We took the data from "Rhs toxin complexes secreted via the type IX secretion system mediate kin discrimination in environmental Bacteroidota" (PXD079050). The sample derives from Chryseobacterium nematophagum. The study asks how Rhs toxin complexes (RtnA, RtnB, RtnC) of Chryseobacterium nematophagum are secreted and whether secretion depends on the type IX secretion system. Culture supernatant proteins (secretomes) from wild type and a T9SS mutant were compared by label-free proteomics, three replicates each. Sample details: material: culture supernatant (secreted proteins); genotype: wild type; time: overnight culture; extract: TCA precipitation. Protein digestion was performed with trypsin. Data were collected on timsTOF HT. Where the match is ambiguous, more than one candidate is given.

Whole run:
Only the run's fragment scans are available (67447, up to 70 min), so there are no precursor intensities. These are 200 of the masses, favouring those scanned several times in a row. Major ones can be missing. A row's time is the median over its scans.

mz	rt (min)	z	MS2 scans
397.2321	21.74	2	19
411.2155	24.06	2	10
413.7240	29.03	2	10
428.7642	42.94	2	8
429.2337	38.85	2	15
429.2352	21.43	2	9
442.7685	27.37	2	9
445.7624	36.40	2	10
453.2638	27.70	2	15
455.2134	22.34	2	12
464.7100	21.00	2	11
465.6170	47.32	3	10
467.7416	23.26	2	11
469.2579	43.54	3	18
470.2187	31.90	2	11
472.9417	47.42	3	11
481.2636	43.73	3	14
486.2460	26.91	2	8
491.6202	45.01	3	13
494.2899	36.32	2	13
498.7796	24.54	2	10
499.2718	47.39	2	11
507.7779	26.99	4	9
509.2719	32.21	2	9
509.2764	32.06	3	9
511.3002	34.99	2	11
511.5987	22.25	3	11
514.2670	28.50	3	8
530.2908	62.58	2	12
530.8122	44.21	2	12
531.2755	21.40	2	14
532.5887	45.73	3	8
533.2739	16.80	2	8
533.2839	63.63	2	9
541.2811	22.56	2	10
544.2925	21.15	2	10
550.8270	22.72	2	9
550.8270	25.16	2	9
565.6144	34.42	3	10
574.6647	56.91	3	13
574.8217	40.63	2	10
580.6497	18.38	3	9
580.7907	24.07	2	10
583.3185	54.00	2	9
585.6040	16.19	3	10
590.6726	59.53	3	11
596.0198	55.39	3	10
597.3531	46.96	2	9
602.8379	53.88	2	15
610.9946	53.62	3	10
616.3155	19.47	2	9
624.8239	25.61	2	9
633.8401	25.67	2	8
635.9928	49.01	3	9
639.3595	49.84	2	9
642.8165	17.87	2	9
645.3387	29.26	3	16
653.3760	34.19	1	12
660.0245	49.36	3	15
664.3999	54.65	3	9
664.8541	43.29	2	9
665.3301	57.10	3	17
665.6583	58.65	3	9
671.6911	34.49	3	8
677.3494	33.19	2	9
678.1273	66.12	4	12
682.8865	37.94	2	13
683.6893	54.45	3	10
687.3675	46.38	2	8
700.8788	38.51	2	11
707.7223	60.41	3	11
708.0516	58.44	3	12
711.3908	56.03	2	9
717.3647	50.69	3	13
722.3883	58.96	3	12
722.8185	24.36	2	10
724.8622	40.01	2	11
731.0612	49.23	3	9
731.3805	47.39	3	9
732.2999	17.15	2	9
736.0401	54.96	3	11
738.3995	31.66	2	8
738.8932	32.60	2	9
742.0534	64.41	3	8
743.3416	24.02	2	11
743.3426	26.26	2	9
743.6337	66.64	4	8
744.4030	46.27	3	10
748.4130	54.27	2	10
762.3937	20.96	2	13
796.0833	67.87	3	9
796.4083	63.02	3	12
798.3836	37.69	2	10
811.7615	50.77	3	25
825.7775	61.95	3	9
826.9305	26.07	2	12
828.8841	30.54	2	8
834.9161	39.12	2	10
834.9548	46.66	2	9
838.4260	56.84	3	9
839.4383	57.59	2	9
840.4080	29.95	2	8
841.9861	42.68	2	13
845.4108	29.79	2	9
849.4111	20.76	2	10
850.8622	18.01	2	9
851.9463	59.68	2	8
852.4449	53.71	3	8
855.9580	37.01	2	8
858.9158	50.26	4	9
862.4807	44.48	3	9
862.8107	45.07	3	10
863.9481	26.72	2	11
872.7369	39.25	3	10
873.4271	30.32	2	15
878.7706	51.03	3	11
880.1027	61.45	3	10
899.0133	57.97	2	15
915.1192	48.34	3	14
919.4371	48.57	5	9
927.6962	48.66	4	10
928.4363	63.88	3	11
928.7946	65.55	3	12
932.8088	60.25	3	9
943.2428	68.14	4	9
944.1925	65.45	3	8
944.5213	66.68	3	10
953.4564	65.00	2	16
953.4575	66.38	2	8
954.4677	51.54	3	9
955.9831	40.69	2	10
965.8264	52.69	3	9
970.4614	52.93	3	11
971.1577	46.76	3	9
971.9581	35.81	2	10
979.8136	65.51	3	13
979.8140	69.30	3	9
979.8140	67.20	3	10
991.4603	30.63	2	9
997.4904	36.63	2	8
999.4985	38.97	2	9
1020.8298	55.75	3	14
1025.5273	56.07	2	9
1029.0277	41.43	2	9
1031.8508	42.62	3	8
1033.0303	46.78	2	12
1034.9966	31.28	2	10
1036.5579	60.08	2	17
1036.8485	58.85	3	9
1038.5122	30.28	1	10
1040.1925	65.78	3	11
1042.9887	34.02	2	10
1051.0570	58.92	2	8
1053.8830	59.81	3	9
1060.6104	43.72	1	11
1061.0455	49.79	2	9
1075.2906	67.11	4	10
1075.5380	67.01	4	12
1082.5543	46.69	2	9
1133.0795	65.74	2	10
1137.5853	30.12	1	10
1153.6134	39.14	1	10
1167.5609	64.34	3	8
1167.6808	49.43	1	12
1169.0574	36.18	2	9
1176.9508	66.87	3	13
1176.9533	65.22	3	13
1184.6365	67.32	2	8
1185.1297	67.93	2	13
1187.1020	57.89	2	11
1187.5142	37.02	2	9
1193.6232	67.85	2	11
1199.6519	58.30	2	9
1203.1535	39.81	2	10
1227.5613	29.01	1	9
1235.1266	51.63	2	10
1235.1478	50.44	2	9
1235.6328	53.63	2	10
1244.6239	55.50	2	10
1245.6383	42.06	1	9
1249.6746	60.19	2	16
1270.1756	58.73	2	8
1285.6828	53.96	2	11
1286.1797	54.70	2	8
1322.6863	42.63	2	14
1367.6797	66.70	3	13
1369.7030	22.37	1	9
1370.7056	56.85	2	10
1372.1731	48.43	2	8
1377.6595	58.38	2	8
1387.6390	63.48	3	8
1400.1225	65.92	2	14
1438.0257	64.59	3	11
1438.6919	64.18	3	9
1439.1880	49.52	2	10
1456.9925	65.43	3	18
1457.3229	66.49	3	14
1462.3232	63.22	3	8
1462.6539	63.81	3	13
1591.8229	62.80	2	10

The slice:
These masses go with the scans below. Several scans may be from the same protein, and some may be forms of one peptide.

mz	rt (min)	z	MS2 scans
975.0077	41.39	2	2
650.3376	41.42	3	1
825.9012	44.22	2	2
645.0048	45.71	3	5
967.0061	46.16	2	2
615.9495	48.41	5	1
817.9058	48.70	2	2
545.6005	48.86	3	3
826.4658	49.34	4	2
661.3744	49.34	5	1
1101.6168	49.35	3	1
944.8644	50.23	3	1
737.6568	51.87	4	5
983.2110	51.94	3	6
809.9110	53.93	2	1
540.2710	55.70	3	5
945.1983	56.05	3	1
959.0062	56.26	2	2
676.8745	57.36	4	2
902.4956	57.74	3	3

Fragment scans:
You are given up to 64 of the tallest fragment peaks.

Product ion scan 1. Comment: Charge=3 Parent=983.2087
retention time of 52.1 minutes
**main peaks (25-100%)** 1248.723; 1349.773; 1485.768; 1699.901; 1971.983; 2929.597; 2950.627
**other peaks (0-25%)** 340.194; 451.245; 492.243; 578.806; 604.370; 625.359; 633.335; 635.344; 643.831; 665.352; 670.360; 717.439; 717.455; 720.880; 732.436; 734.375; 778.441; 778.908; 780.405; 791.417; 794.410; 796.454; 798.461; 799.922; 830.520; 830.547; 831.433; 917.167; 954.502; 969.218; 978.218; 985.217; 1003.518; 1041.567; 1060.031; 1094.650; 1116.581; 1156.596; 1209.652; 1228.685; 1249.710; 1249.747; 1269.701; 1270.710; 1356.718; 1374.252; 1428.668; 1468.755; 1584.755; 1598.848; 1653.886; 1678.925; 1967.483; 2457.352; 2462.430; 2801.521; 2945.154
Peptide call: SIYQPNKPIDISELTPGTYILTIKDK
Probability: 99%
Source protein: Aminopeptidase N (D1632_13225, A0A3M7L965)
Marked peaks: 492.243 -> b4, 578.806 -> b10++, 604.370 -> y5, 635.344 -> b11++, 670.360 -> b12-NH3++, 717.455 -> y6, 734.375 -> b13-H2O++, 791.417 -> b14-NH3++, 796.454 -> y14++, 799.922 -> b14++, 830.547 -> y7, 831.433 -> b7, 1041.567 -> b9, 1094.650 -> y9, 1156.596 -> b10, 1228.685 -> y22++, 1248.723 -> y11, 1269.701 -> b11, 1270.710 -> b23-H2O++, 1349.773 -> y12, 1356.718 -> b12, 1374.252 -> y24++, 1468.755 -> b13-NH3, 1485.768 -> b13, 1598.848 -> b14, 1678.925 -> y15, 1699.901 -> b15, 2801.521 -> b25

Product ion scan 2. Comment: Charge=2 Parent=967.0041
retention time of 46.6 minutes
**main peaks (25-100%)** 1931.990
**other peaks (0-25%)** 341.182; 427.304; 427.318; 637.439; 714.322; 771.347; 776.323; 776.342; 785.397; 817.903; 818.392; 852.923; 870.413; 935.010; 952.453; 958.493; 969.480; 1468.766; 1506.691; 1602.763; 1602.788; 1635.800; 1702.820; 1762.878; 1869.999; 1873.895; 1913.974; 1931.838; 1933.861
Peptide call: GIKKPIEFMIYFM(+15.99)DGK
Probability: 85%
Lower-ranked matches: GIKKPIEFM(+15.99)IYFMDGK 5%
Source protein: Aminopeptidase N (D1632_13225, A0A3M7L965)
Marked peaks under the best match: 427.304 -> b4, 637.439 -> b6, 776.323 -> y6, 817.903 -> y13++, 958.493 -> prec-NH3++, 1506.691 -> y12, 1762.878 -> y14

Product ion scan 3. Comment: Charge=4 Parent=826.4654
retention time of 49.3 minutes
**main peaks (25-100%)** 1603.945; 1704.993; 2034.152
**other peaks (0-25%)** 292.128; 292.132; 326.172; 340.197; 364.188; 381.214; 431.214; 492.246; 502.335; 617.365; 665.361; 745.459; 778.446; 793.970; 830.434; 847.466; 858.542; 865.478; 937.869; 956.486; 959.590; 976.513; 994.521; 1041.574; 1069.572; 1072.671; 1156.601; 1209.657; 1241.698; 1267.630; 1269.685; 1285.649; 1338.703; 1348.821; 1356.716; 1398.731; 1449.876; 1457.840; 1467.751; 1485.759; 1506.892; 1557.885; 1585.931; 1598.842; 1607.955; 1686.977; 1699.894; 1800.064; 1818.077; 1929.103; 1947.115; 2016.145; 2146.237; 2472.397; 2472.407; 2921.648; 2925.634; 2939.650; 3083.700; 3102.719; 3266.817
Against scan 1, this peptide measures about 355.23 Da heavier. The peaks in common include scan 1's b4, b9, b10, b11, b12, b13, b14 and b15. Shifted by that mass: that scan's y5 to 959.590 (y8 here), y6 to 1072.671 (y9 here), y9 to 1449.876 (y12 here), y11 to 1603.945 (y14 here), y12 to 1704.993 (y15 here).
Peptide call: SIYQPNKPIDISELTPGTYILTIKDKNIK
Probability: 99%
Source protein: Aminopeptidase N (D1632_13225, A0A3M7L965)
Marked peaks: 292.128 -> int. YQ, 326.172 -> int. PID, 340.197 -> int. PNK, 364.188 -> b3, 431.214 -> int. SELT, 492.246 -> b4, 502.335 -> y4, 617.365 -> y5, 665.361 -> int. PNKPID, 745.459 -> y6, 793.970 -> y14-NH3++, 858.542 -> y7, 937.869 -> y25+++, 959.590 -> y8, 1041.574 -> b9, 1072.671 -> y9, 1156.601 -> b10, 1241.698 -> a11, 1269.685 -> b11, 1338.703 -> b12-H2O, 1348.821 -> y11, 1356.716 -> b12, 1449.876 -> y12, 1467.751 -> b13-H2O, 1485.759 -> b13, 1506.892 -> y13, 1585.931 -> y14-H2O, 1598.842 -> b14, 1603.945 -> y14, 1686.977 -> y15-H2O, 1699.894 -> b15, 1704.993 -> y15, 1800.064 -> y16-H2O, 1818.077 -> y16, 1929.103 -> y17-H2O, 1947.115 -> y17, 2016.145 -> y18-H2O, 2034.152 -> y18, 2472.397 -> y22, 2921.648 -> y26-H2O, 2939.650 -> y26, 3102.719 -> y27

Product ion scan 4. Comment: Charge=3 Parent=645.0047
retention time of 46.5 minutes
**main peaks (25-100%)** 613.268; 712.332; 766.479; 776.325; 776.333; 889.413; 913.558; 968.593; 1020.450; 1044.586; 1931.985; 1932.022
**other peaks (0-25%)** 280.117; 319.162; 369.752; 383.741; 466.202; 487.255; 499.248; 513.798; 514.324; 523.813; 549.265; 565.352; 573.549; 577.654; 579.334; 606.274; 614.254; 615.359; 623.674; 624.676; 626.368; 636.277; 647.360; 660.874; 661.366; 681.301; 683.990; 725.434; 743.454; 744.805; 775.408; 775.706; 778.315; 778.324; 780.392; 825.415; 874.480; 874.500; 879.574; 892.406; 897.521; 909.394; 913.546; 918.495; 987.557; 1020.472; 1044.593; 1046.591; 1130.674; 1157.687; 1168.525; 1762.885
Peptide call: GIKKPIEFMIYFM(+15.99)DGK
Probability: 99%
Source protein: Aminopeptidase N (D1632_13225, A0A3M7L965)
Marked peaks: 319.162 -> y3, 383.741 -> b7++, 466.202 -> y4, 487.255 -> int. PIEF, 513.798 -> b9-H2O++, 549.265 -> y5-CH4SO, 579.334 -> b10++, 613.268 -> y5, 623.674 -> prec-CH4SO+++, 660.874 -> b11++, 712.332 -> y6-CH4SO, 766.479 -> b7, 776.325 -> y6, 825.415 -> y7-CH4SO, 889.413 -> y7, 913.546 -> b8, 1020.450 -> y8, 1044.593 -> b9, 1157.687 -> b10, 1762.885 -> y14

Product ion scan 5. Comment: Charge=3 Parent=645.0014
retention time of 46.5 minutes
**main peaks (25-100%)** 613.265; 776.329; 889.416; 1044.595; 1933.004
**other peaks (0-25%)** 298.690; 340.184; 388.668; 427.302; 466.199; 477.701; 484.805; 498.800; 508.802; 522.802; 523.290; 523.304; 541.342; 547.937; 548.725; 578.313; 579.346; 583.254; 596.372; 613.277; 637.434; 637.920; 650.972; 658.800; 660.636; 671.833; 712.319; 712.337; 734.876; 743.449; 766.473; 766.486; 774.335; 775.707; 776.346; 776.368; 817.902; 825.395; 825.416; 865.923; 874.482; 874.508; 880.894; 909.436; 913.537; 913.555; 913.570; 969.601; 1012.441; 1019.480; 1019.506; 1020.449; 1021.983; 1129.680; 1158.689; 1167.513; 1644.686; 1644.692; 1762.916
Same precursor as scan 4 and at about the same time. Recurring here: that scan's b9, b10++, y4, y5, y6, y7, y8 and y14.
Peptide call: GIKKPIEFMIYFM(+15.99)DGK
Probability: 99%
Source protein: Aminopeptidase N (D1632_13225, A0A3M7L965)
Marked peaks: 388.668 -> y6++, 427.302 -> b4, 466.199 -> y4, 522.802 -> b9++, 579.346 -> b10++, 613.265 -> y5, 637.434 -> b6, 712.337 -> y6-CH4SO, 766.486 -> b7, 776.329 -> y6, 817.902 -> y13++, 825.416 -> y7-CH4SO, 889.416 -> y7, 913.555 -> b8, 1020.449 -> y8, 1044.595 -> b9, 1167.513 -> y9, 1762.916 -> y14, 1933.004 -> prec

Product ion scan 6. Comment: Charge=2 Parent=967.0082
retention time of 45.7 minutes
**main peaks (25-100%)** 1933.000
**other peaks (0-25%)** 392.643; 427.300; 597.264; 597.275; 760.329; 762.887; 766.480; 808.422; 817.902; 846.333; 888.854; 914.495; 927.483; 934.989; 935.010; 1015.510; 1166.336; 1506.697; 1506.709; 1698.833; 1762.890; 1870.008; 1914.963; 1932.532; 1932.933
Same precursor as scan 2. A modification may sit on another residue here, which would move the fragments between the two sites. Shared peaks include that scan's b4, y12, y13++ and y14.
Peptide call: GIKKPIEFM(+15.99)IYFMDGK
Probability: 90%
Source protein: Aminopeptidase N (D1632_13225, A0A3M7L965)
Marked peaks: 427.300 -> b4, 597.275 -> y5, 760.329 -> y6, 766.480 -> b7, 817.902 -> y13++, 1506.697 -> y12, 1762.890 -> y14, 1933.000 -> prec

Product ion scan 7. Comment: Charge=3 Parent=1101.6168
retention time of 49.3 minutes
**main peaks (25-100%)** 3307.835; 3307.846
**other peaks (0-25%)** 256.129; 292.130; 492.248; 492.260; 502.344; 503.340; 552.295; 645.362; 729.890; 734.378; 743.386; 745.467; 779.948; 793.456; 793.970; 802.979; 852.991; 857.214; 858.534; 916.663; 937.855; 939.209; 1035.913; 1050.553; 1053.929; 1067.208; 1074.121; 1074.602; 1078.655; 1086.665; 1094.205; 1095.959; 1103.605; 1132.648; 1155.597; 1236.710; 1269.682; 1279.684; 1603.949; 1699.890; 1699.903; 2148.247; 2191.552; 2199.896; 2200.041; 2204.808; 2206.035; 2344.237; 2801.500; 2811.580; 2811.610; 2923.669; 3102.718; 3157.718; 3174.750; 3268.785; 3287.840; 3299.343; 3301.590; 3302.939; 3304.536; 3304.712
Same neutral mass as scan 3, at another charge and at about the same time. Recurring here: that scan's b4, b11, b15, y4, y6, y7, y14 and y27.
Peptide call: SIYQPNKPIDISELTPGTYILTIKDKNIK
Probability: 90%
Source protein: Aminopeptidase N (D1632_13225, A0A3M7L965)
Marked peaks: 256.129 -> int. TPG, 492.248 -> b4, 502.344 -> y4, 645.362 -> int. PGTYIL, 734.378 -> b13-H2O++, 743.386 -> b13++, 745.467 -> y6, 793.456 -> y14-H2O++, 793.970 -> y14-NH3++, 852.991 -> y15++, 858.534 -> y7, 1050.553 -> b19-H2O++, 1074.121 -> y19++, 1095.959 -> prec-NH3+++, 1236.710 -> y22++, 1269.682 -> b11, 1279.684 -> b23++, 1603.949 -> y14, 1699.890 -> b15, 2344.237 -> b21, 2801.500 -> b25, 2811.580 -> y25, 3102.718 -> y27

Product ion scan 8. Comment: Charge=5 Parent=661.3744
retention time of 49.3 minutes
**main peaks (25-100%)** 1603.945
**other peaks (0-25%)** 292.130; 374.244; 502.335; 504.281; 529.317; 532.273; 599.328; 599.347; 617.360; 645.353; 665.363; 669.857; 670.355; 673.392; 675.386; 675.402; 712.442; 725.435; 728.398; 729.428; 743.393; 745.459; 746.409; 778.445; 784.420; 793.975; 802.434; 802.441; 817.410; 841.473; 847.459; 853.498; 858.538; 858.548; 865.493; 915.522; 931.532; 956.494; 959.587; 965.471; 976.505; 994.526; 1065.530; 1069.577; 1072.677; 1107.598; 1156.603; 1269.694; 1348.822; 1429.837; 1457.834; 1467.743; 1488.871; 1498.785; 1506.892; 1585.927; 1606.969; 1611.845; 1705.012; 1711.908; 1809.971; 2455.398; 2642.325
The same neutral mass as scan 3, in a different charge state and at about the same time. Shared peaks include scan 3's y6, y7, y8, y9, y11, y13, y14 and y15.
Peptide call: SIYQPNKPIDISELTPGTYILTIKDKNIK
Probability: 99%
Source protein: Aminopeptidase N (D1632_13225, A0A3M7L965)
Marked peaks: 292.130 -> int. YQ, 374.244 -> y3, 502.335 -> y4, 599.347 -> y5-H2O, 617.360 -> y5, 665.363 -> int. PNKPID, 669.857 -> b12-H2O++, 670.355 -> b12-NH3++, 725.435 -> y12++, 743.393 -> b13++, 745.459 -> y6, 793.975 -> y14-NH3++, 858.538 -> y7, 959.587 -> y8, 1072.677 -> y9, 1156.603 -> b10, 1269.694 -> b11, 1348.822 -> y11, 1467.743 -> b13-H2O, 1488.871 -> y13-H2O, 1506.892 -> y13, 1585.927 -> y14-H2O, 1603.945 -> y14, 1705.012 -> y15, 2455.398 -> y22-NH3

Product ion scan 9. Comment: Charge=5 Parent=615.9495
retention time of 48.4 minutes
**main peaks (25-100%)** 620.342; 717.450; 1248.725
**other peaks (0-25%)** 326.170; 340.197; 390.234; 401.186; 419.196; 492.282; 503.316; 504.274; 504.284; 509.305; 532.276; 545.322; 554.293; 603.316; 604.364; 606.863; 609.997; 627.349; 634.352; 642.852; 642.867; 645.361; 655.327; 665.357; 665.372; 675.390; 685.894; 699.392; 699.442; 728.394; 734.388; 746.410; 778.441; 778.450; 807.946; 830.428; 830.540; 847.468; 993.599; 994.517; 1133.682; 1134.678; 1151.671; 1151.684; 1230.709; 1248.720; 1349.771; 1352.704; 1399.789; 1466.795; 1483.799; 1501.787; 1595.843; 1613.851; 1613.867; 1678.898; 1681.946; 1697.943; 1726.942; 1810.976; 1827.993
Compared with scan 1, this peptide measures about 128.11 Da heavier. The peaks in common include scan 1's y5, y6, y7, y11 and y12. Moved by the same mass, divided by the ion's charge: scan 1's b4 to 620.342 (b5 here), b10++ to 642.852 (b11++ here), b11++ to 699.392 (b12++ here), b13 to 1613.851 (b14 here), b14 to 1726.942 (b15 here).
Peptide call: KSIYQPNKPIDISELTPGTYILTIKDK
Probability: 99%
Source protein: Aminopeptidase N (D1632_13225, A0A3M7L965)
Marked peaks: 326.170 -> int. PID, 340.197 -> int. PNK, 390.234 -> y3, 492.282 -> b4, 503.316 -> y4, 532.276 -> int. PGTYI, 603.316 -> b5-NH3, 604.364 -> y5, 609.997 -> b16+++, 620.342 -> b5, 642.852 -> b11++, 645.361 -> int. PGTYIL, 655.327 -> int. PIDISE, 665.357 -> int. PNKPID, 675.390 -> y12++, 699.392 -> b12++, 699.442 -> y6-H2O, 717.450 -> y6, 734.388 -> b13-NH3++, 830.540 -> y7, 993.599 -> y8, 1151.671 -> y10, 1230.709 -> y11-H2O, 1248.720 -> y11, 1349.771 -> y12, 1466.795 -> b13-H2O, 1595.843 -> b14-H2O, 1613.851 -> b14, 1726.942 -> b15, 1810.976 -> b16-NH3, 1827.993 -> b16

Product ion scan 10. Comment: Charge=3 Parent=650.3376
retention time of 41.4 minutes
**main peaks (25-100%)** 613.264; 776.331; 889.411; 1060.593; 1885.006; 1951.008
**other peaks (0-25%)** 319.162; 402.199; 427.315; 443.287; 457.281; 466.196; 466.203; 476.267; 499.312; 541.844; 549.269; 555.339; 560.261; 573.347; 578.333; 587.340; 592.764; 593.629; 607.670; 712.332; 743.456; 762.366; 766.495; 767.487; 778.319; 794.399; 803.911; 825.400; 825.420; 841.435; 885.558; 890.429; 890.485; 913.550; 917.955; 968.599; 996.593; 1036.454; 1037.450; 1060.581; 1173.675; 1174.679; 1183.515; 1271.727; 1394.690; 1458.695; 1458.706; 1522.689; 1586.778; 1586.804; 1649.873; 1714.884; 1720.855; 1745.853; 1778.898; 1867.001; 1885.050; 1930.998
Relative to scan 6, the neutral mass is about 15.99 Da heavier. Shared peaks include scan 6's b7. Shifted by that mass: scan 6's y5 to 613.264, y6 to 776.331, y12 to 1522.689, y14 to 1778.898.
Peptide call: GIKKPIEFM(+15.99)IYFM(+15.99)DGK
Probability: 99%
Source protein: Aminopeptidase N (D1632_13225, A0A3M7L965)
Marked peaks: 319.162 -> y3, 402.199 -> y4-CH4SO, 457.281 -> b8++, 466.196 -> y4, 549.269 -> y5-CH4SO, 578.333 -> b10-H2O++, 587.340 -> b10++, 613.264 -> y5, 712.332 -> y6-CH4SO, 766.495 -> b7, 776.331 -> y6, 825.420 -> y7-CH4SO, 885.558 -> a8, 889.411 -> y7, 913.550 -> b8, 996.593 -> b9-CH4SO, 1036.454 -> y8, 1037.450 -> y8 isotope, 1060.581 -> b9, 1173.675 -> b10, 1183.515 -> y9, 1458.695 -> y12-CH4SO, 1522.689 -> y12, 1586.804 -> y13-CH4SO, 1714.884 -> y14-CH4SO, 1745.853 -> b14, 1778.898 -> y14

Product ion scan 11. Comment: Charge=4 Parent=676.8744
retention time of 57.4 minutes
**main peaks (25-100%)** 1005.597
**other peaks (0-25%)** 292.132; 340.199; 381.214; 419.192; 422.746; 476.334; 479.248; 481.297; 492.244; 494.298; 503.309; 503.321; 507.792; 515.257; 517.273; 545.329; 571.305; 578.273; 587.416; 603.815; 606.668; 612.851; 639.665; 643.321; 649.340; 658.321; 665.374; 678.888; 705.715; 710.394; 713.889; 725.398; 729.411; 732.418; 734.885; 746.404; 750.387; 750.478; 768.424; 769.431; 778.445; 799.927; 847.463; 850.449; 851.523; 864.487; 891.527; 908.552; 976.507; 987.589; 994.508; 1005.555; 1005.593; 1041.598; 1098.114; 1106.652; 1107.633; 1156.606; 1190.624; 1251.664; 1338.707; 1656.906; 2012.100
Against scan 1, this peptide measures about 243.14 Da lighter. The peaks in common include that scan's b4, b10 and b14++. Shifted by that mass: that scan's y7 to 587.416 (y5 here), y9 to 851.523 (y7 here), y11 to 1005.597 (y9 here), y12 to 1106.652 (y10 here).
Peptide call: SIYQPNKPIDISELTPGTYILTIK
Probability: 90%
Source protein: Aminopeptidase N (D1632_13225, A0A3M7L965)
Marked peaks: 292.132 -> int. YQ, 340.199 -> int. PNK, 419.192 -> int. PGTY, 492.244 -> b4, 494.298 -> y9-H2O++, 503.309 -> y9++, 587.416 -> y5, 750.478 -> y6, 799.927 -> b14++, 850.449 -> b15++, 851.523 -> y7, 891.527 -> y8-NH3, 908.552 -> y8, 987.589 -> y9-H2O, 1005.597 -> y9, 1098.114 -> y20-H2O++, 1106.652 -> y10, 1156.606 -> b10, 1251.664 -> b11-H2O, 1338.707 -> b12-H2O

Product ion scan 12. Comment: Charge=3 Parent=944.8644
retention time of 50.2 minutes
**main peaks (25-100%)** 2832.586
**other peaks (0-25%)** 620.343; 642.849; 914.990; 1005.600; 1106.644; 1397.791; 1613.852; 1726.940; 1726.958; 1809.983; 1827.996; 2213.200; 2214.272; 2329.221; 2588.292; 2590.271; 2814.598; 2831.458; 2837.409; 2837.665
Relative to scan 11, the neutral mass is about 128.10 Da heavier. The peaks in common include scan 11's y9 and y10. Moved by the same mass: that scan's b4 to 620.343 (b5 here).
Peptide call: KSIYQPNKPIDISELTPGTYILTIK
Probability: 90%
Source protein: Aminopeptidase N (D1632_13225, A0A3M7L965)
Marked peaks: 620.343 -> b5, 642.849 -> b11++, 1005.600 -> y9, 1106.644 -> y10, 1397.791 -> b12, 1613.852 -> b14, 1726.940 -> b15, 1809.983 -> b16-H2O, 1827.996 -> b16, 2832.586 -> prec

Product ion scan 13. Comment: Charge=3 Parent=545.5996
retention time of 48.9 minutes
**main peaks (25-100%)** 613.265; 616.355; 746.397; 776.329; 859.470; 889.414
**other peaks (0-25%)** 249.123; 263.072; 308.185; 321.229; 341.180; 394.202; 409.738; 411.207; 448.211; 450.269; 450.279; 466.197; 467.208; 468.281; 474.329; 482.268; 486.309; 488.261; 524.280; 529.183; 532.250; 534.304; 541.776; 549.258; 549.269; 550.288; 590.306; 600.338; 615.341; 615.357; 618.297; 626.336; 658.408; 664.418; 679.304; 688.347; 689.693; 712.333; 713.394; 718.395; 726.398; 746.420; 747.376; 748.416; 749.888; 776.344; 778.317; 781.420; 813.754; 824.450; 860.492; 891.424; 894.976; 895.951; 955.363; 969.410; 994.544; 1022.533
Relative to scan 5, this peptide measures about 298.21 Da lighter. Recurring here: that scan's y4, y5, y6 and y7. Moved by the same mass: that scan's b7 to 468.281 (b4 here), b8 to 615.357 (b5 here), b9 to 746.397 (b6 here).
Peptide call: KPIEFMIYFM(+15.99)DGK
Probability: 99%
Source protein: Aminopeptidase N (D1632_13225, A0A3M7L965)
Marked peaks: 321.229 -> b3-H2O, 450.269 -> b4-H2O, 466.197 -> y4, 468.281 -> b4, 549.269 -> y5-CH4SO, 613.265 -> y5, 615.357 -> b5, 618.297 -> int. PIEFM, 712.333 -> y6-CH4SO, 718.395 -> a6, 746.397 -> b6, 776.329 -> y6, 859.470 -> b7, 889.414 -> y7, 994.544 -> a8, 1022.533 -> b8

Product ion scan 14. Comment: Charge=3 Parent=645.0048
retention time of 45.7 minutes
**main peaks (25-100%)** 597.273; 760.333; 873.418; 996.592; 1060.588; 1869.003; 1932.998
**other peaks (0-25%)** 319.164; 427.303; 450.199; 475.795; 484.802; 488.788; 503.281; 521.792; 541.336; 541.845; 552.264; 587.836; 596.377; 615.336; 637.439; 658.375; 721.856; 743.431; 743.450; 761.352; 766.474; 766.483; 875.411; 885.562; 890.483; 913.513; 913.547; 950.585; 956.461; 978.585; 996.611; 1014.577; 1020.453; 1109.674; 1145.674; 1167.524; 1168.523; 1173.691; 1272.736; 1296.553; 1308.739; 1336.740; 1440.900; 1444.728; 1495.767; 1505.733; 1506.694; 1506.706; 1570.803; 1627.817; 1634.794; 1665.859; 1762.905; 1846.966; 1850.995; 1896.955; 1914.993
Same precursor as scan 4. A modification may sit on another residue here, which would move the fragments between the two sites. Recurring here: scan 4's b7, b8, y3, y8 and y14.
Peptide call: GIKKPIEFM(+15.99)IYFMDGK
Probability: 99%
Source protein: Aminopeptidase N (D1632_13225, A0A3M7L965)
Marked peaks: 319.164 -> y3, 427.303 -> b4, 450.199 -> y4, 521.792 -> b9-H2O++, 597.273 -> y5, 637.439 -> b6, 760.333 -> y6, 766.483 -> b7, 873.418 -> y7, 885.562 -> a8, 913.547 -> b8, 956.461 -> y8-CH4SO, 996.592 -> b9-CH4SO, 1020.453 -> y8, 1060.588 -> b9, 1109.674 -> b10-CH4SO, 1167.524 -> y9, 1168.523 -> y9 isotope, 1272.736 -> b11-CH4SO, 1296.553 -> y10, 1308.739 -> a11, 1336.740 -> b11, 1506.706 -> y12, 1570.803 -> y13-CH4SO, 1634.794 -> y13, 1762.905 -> y14, 1932.998 -> prec

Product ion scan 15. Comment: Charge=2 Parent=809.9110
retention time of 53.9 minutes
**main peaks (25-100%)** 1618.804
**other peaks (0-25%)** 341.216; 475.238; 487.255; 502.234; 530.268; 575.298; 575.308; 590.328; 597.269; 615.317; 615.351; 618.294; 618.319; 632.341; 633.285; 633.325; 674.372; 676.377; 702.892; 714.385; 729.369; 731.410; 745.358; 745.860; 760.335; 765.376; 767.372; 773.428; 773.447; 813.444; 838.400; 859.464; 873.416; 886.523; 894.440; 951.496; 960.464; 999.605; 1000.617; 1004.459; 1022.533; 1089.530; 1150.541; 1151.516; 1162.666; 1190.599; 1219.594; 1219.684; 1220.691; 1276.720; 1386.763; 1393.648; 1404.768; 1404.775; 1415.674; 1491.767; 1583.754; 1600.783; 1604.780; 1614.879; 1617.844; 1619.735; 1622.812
Compared with scan 13, this peptide measures about 15.97 Da lighter. Recurring here: scan 13's b5, b7 and b8.
Peptide call: KPIEFMIYFMDGK
Probability: 90%
Source protein: Aminopeptidase N (D1632_13225, A0A3M7L965)
Marked peaks: 597.269 -> y5, 615.351 -> b5, 729.369 -> b6-NH3, 745.860 -> y12++, 760.335 -> y6, 859.464 -> b7, 873.416 -> y7, 1004.459 -> y8, 1022.533 -> b8, 1151.516 -> y9, 1393.648 -> y11, 1415.674 -> b11, 1618.804 -> prec
Likely co-fragmented peptide: LVQGGYIIVVEEIGK, charge 2, m/z 808.97; its peaks: 341.216 -> b3, 575.298 -> y5, 618.319 -> b6, 674.372 -> y6, 731.410 -> b7, 886.523 -> y8, 999.605 -> y9, 1162.666 -> y10, 1219.684 -> y11, 1276.720 -> y12, 1404.768 -> y13

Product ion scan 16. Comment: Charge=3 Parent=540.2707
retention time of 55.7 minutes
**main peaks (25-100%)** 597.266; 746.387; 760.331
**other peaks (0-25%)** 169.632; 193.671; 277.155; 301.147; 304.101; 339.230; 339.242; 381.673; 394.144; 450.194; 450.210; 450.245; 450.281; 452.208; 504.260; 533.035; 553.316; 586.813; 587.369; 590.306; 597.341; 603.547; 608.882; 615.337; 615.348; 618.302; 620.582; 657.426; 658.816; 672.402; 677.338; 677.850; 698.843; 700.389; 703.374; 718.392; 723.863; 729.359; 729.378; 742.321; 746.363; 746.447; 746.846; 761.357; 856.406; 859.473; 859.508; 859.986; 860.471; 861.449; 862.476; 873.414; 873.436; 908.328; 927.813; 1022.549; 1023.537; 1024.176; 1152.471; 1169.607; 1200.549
Same neutral mass as scan 15, at another charge, but 2 min later. Recurring here: that scan's b5, b7, y5, y6 and y7.
Peptide call: KPIEFMIYFMDGK
Probability: 99%
Source protein: Aminopeptidase N (D1632_13225, A0A3M7L965)
Marked peaks: 277.155 -> int. IY, 301.147 -> y3-H2O, 339.242 -> b3, 394.144 -> int. FMD, 450.194 -> y4, 597.266 -> y5, 597.341 -> b5-H2O, 615.348 -> b5, 718.392 -> a6, 729.359 -> b6-NH3, 742.321 -> y6-H2O, 746.387 -> b6, 760.331 -> y6, 859.473 -> b7, 860.471 -> b7 isotope, 873.414 -> y7, 1169.607 -> b9

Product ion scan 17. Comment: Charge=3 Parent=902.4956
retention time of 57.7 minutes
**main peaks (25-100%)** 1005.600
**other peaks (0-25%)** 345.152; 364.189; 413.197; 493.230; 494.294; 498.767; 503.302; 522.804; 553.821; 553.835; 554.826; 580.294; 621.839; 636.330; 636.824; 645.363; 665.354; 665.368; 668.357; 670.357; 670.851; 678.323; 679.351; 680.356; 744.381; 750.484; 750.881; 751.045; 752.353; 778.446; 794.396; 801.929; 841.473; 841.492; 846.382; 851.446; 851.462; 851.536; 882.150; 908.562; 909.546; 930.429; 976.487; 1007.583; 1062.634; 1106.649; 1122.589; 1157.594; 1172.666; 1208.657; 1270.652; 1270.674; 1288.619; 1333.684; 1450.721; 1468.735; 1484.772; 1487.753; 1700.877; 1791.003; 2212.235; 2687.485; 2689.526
Against scan 11, the neutral mass is about 1.00 Da heavier. Recurring here: that scan's y6, y7, y8, y9, y9++ and y10. Moved by the same mass: that scan's b4 to 493.230, b10 to 1157.594.
Peptide call: SIYQ(+0.98)PNKPIDISELTPGTYILTIK
Probability: 85%
Source protein: Aminopeptidase N (D1632_13225, A0A3M7L965)
Marked peaks: 364.189 -> b3, 493.230 -> b4, 494.294 -> y9-H2O++, 503.302 -> y9++, 553.821 -> y10++, 645.363 -> int. PGTYIL, 665.368 -> int. PNKPID, 670.357 -> b12-H2O++, 670.851 -> b12-NH3++, 679.351 -> b12++, 750.484 -> y6, 851.536 -> y7, 908.562 -> y8, 1005.600 -> y9, 1106.649 -> y10, 1157.594 -> b10, 1270.674 -> b11, 1468.735 -> b13-H2O, 1700.877 -> b15

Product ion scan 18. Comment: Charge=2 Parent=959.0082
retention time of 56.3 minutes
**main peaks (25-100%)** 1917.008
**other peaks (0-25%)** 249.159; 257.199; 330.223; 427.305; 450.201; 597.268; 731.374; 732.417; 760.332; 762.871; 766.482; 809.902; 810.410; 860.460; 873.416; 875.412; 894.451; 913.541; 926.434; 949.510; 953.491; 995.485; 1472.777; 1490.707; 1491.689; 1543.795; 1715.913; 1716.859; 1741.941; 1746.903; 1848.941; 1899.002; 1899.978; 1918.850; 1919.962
Compared with scan 5, the neutral mass is about 15.98 Da lighter. Recurring here: scan 5's b4, b7 and b8. Moved by the same mass, divided by the ion's charge: that scan's y6 to 760.332, y7 to 873.416, y13++ to 809.902, y14 to 1746.903.
Peptide call: GIKKPIEFMIYFMDGK
Probability: 99%
Source protein: Aminopeptidase N (D1632_13225, A0A3M7L965)
Marked peaks: 427.305 -> b4, 450.201 -> y4, 597.268 -> y5, 760.332 -> y6, 766.482 -> b7, 809.902 -> y13++, 810.410 -> y13++ isotope, 873.416 -> y7, 913.541 -> b8, 1490.707 -> y12, 1746.903 -> y14, 1917.008 -> prec

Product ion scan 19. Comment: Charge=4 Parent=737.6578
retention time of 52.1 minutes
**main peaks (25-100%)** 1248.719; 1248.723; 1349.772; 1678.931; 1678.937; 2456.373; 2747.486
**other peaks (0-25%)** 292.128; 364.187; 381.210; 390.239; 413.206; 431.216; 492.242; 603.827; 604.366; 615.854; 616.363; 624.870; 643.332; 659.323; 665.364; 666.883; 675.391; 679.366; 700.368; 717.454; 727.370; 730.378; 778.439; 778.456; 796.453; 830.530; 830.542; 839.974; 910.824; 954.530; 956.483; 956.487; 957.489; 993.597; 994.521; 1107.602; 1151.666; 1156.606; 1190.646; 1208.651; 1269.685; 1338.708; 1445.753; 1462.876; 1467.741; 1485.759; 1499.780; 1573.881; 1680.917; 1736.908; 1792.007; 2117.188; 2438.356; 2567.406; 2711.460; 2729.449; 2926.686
The same neutral mass as scan 1, in a different charge state and at about the same time. Recurring here: scan 1's b13, y5, y6, y7, y11, y12, y14++ and y15.
Peptide call: SIYQPNKPIDISELTPGTYILTIKDK
Probability: 99%
Source protein: Aminopeptidase N (D1632_13225, A0A3M7L965)
Marked peaks: 292.128 -> int. YQ, 364.187 -> b3, 390.239 -> y3, 431.216 -> int. SELT, 492.242 -> b4, 604.366 -> y5, 615.854 -> y11-H2O++, 624.870 -> y11++, 665.364 -> int. PNKPID, 666.883 -> y12-NH3++, 675.391 -> y12++, 717.454 -> y6, 796.453 -> y14++, 830.530 -> y7, 839.974 -> y15++, 993.597 -> y8, 1151.666 -> y10, 1156.606 -> b10, 1248.719 -> y11, 1269.685 -> b11, 1338.708 -> b12-H2O, 1349.772 -> y12, 1462.876 -> y13, 1467.741 -> b13-H2O, 1485.759 -> b13, 1573.881 -> y14-H2O, 1678.931 -> y15, 1792.007 -> y16, 2117.188 -> y19, 2438.356 -> y22-H2O, 2456.373 -> y22, 2567.406 -> y23-NH3, 2729.449 -> y24-H2O, 2747.486 -> y24

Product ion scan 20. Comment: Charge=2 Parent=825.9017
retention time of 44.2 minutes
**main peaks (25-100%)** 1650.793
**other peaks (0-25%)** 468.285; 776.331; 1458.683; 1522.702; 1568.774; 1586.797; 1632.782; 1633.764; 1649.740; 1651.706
Relative to scan 10, this peptide measures about 298.20 Da lighter. The peaks in common include that scan's y6 and y12. Moved by the same mass: that scan's b7 to 468.285 (b4 here).
Peptide call: KPIEFM(+15.99)IYFM(+15.99)DGK
Probability: 90%
Source protein: Aminopeptidase N (D1632_13225, A0A3M7L965)
Marked peaks: 468.285 -> b4, 776.331 -> y6, 1522.702 -> y12, 1650.793 -> prec

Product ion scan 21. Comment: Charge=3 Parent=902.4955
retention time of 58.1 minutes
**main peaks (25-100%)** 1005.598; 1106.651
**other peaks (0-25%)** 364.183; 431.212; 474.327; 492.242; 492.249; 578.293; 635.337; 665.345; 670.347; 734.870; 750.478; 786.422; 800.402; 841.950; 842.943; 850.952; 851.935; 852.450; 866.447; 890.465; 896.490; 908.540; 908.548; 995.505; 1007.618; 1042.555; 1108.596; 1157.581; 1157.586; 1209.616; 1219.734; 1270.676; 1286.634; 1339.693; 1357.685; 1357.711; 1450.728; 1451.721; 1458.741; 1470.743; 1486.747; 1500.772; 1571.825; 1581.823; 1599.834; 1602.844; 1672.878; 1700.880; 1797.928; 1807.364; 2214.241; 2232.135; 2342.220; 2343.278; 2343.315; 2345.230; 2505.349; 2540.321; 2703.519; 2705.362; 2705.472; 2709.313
Same precursor as scan 17 and at about the same time. A modification may sit on another residue here, which would move the fragments between the two sites. The peaks in common include scan 17's b3, b10, b11, b15, y6, y8, y9 and y10.
Peptide call: SIYQPN(+0.98)KPIDISELTPGTYILTIK
Probability: 90%
Source protein: Aminopeptidase N (D1632_13225, A0A3M7L965)
Marked peaks: 364.183 -> b3, 431.212 -> int. SELT, 474.327 -> y4, 492.242 -> b4, 670.347 -> b12-H2O++, 734.870 -> b13-H2O++, 750.478 -> y6, 841.950 -> b15-H2O++, 850.952 -> b15++, 890.465 -> b16-H2O++, 896.490 -> prec-H2O+++, 908.548 -> y8, 1005.598 -> y9, 1042.555 -> b9, 1106.651 -> y10, 1157.586 -> b10, 1219.734 -> y11, 1270.676 -> b11, 1339.693 -> b12-H2O, 1357.711 -> b12, 1486.747 -> b13, 1581.823 -> b14-H2O, 1599.834 -> b14, 1672.878 -> a15, 1700.880 -> b15, 1797.928 -> b16, 2214.241 -> y20, 2232.135 -> b20, 2345.230 -> b21, 2505.349 -> y22, 2705.472 -> prec

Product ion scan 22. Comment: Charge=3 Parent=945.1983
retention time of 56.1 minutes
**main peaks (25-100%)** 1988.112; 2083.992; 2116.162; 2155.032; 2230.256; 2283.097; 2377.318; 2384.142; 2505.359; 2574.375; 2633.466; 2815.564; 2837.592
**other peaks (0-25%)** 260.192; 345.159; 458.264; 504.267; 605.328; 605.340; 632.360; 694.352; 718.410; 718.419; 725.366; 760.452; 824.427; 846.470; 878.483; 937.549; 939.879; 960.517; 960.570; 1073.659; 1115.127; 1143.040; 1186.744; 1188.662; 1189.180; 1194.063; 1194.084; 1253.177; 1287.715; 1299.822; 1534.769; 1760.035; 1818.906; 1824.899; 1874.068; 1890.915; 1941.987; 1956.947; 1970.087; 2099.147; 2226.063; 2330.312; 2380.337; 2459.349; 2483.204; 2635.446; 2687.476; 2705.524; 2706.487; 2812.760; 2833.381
Peptide call: no reliable match

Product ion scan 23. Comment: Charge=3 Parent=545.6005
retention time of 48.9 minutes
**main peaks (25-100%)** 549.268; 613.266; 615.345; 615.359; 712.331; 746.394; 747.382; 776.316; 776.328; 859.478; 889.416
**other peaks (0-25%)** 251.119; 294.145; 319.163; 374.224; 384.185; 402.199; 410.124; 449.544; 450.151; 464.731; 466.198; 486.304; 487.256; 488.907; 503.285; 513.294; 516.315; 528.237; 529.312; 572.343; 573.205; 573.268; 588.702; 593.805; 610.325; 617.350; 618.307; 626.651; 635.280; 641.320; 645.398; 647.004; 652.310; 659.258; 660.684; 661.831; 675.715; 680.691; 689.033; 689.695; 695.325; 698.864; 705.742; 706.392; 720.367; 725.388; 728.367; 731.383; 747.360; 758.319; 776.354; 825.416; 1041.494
The same precursor as scan 13 and at about the same time. Recurring here: scan 13's b5, b6, b7, y4, y5, y6 and y7.
Peptide call: KPIEFMIYFM(+15.99)DGK
Probability: 99%
Source protein: Aminopeptidase N (D1632_13225, A0A3M7L965)
Marked peaks: 319.163 -> y3, 402.199 -> y4-CH4SO, 466.198 -> y4, 487.256 -> int. PIEF, 549.268 -> y5-CH4SO, 573.205 -> int. YFM(+15.99)D, 613.266 -> y5, 615.345 -> b5, 712.331 -> y6-CH4SO, 731.383 -> int. PIEFMI, 746.394 -> b6, 758.319 -> y6-H2O, 776.328 -> y6, 825.416 -> y7-CH4SO, 859.478 -> b7, 889.416 -> y7

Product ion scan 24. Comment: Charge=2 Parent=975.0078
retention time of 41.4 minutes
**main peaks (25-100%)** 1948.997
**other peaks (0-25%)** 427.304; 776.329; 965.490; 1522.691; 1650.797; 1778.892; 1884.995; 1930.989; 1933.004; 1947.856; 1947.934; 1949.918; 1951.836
The same neutral mass as scan 10, in a different charge state and at about the same time. Recurring here: that scan's y6, y12 and y14.
Peptide call: GIKKPIEFM(+15.99)IYFM(+15.99)DGK
Probability: 90%
Source protein: Aminopeptidase N (D1632_13225, A0A3M7L965)
Marked peaks: 427.304 -> b4, 776.329 -> y6, 1522.691 -> y12, 1650.797 -> y13, 1778.892 -> y14, 1948.997 -> prec

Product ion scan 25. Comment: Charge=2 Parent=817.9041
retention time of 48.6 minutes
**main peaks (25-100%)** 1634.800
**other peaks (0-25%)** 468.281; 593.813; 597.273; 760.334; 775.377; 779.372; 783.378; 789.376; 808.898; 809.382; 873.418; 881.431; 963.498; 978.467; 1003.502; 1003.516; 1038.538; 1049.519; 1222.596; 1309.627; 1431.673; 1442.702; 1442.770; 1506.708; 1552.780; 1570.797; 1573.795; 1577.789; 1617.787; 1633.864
Relative to scan 20, the neutral mass is about 16.00 Da lighter. Shared peaks include that scan's b4. Moved by the same mass: that scan's y6 to 760.334, y12 to 1506.708.
Peptide call: KPIEFM(+15.99)IYFMDGK
Probability: 90%
Source protein: Aminopeptidase N (D1632_13225, A0A3M7L965)
Marked peaks: 468.281 -> b4, 597.273 -> y5, 760.334 -> y6, 808.898 -> prec-H2O++, 809.382 -> prec-NH3++, 873.418 -> y7, 1038.538 -> b8, 1431.673 -> b11, 1442.702 -> y12-CH4SO, 1506.708 -> y12, 1634.800 -> prec

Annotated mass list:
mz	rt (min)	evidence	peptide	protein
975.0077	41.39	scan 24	GIKKPIEFM(+15.99)IYFM(+15.99)DGK	Aminopeptidase N (A0A3M7L965)
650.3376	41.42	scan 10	GIKKPIEFM(+15.99)IYFM(+15.99)DGK	Aminopeptidase N (A0A3M7L965)
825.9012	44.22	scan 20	KPIEFM(+15.99)IYFM(+15.99)DGK	Aminopeptidase N (A0A3M7L965)
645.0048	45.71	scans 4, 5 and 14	GIKKPIEFM(+15.99)IYFMDGK	Aminopeptidase N (A0A3M7L965)
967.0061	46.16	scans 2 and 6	GIKKPIEFM(+15.99)IYFMDGK	Aminopeptidase N (A0A3M7L965)
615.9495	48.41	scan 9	KSIYQPNKPIDISELTPGTYILTIKDK	Aminopeptidase N (A0A3M7L965)
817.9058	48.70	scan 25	KPIEFM(+15.99)IYFMDGK	Aminopeptidase N (A0A3M7L965)
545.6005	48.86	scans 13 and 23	KPIEFMIYFM(+15.99)DGK	Aminopeptidase N (A0A3M7L965)
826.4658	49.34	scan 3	SIYQPNKPIDISELTPGTYILTIKDKNIK	Aminopeptidase N (A0A3M7L965)
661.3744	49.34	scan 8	SIYQPNKPIDISELTPGTYILTIKDKNIK	Aminopeptidase N (A0A3M7L965)
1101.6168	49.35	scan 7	SIYQPNKPIDISELTPGTYILTIKDKNIK	Aminopeptidase N (A0A3M7L965)
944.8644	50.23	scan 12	KSIYQPNKPIDISELTPGTYILTIK	Aminopeptidase N (A0A3M7L965)
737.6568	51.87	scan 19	SIYQPNKPIDISELTPGTYILTIKDK	Aminopeptidase N (A0A3M7L965)
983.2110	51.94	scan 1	SIYQPNKPIDISELTPGTYILTIKDK	Aminopeptidase N (A0A3M7L965)
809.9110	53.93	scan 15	KPIEFMIYFMDGK	Aminopeptidase N (A0A3M7L965)
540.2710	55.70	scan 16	KPIEFMIYFMDGK	Aminopeptidase N (A0A3M7L965)
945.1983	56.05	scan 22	unknown	-
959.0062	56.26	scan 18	GIKKPIEFMIYFMDGK	Aminopeptidase N (A0A3M7L965)
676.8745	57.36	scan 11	SIYQPNKPIDISELTPGTYILTIK	Aminopeptidase N (A0A3M7L965)
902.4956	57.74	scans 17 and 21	SIYQPN(+0.98)KPIDISELTPGTYILTIK	Aminopeptidase N (A0A3M7L965)

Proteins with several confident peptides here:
- Scans 1, 2, 3, 4, 5, 6, 7, 8, 9, 10, 11, 12, 13, 14, 15, 16, 17, 18, 19, 20, 21, 23, 24 and 25: 7 peptides of Aminopeptidase N (D1632_13225, A0A3M7L965). These scans cover residues 589-604 and 608-637 of its 641 residues.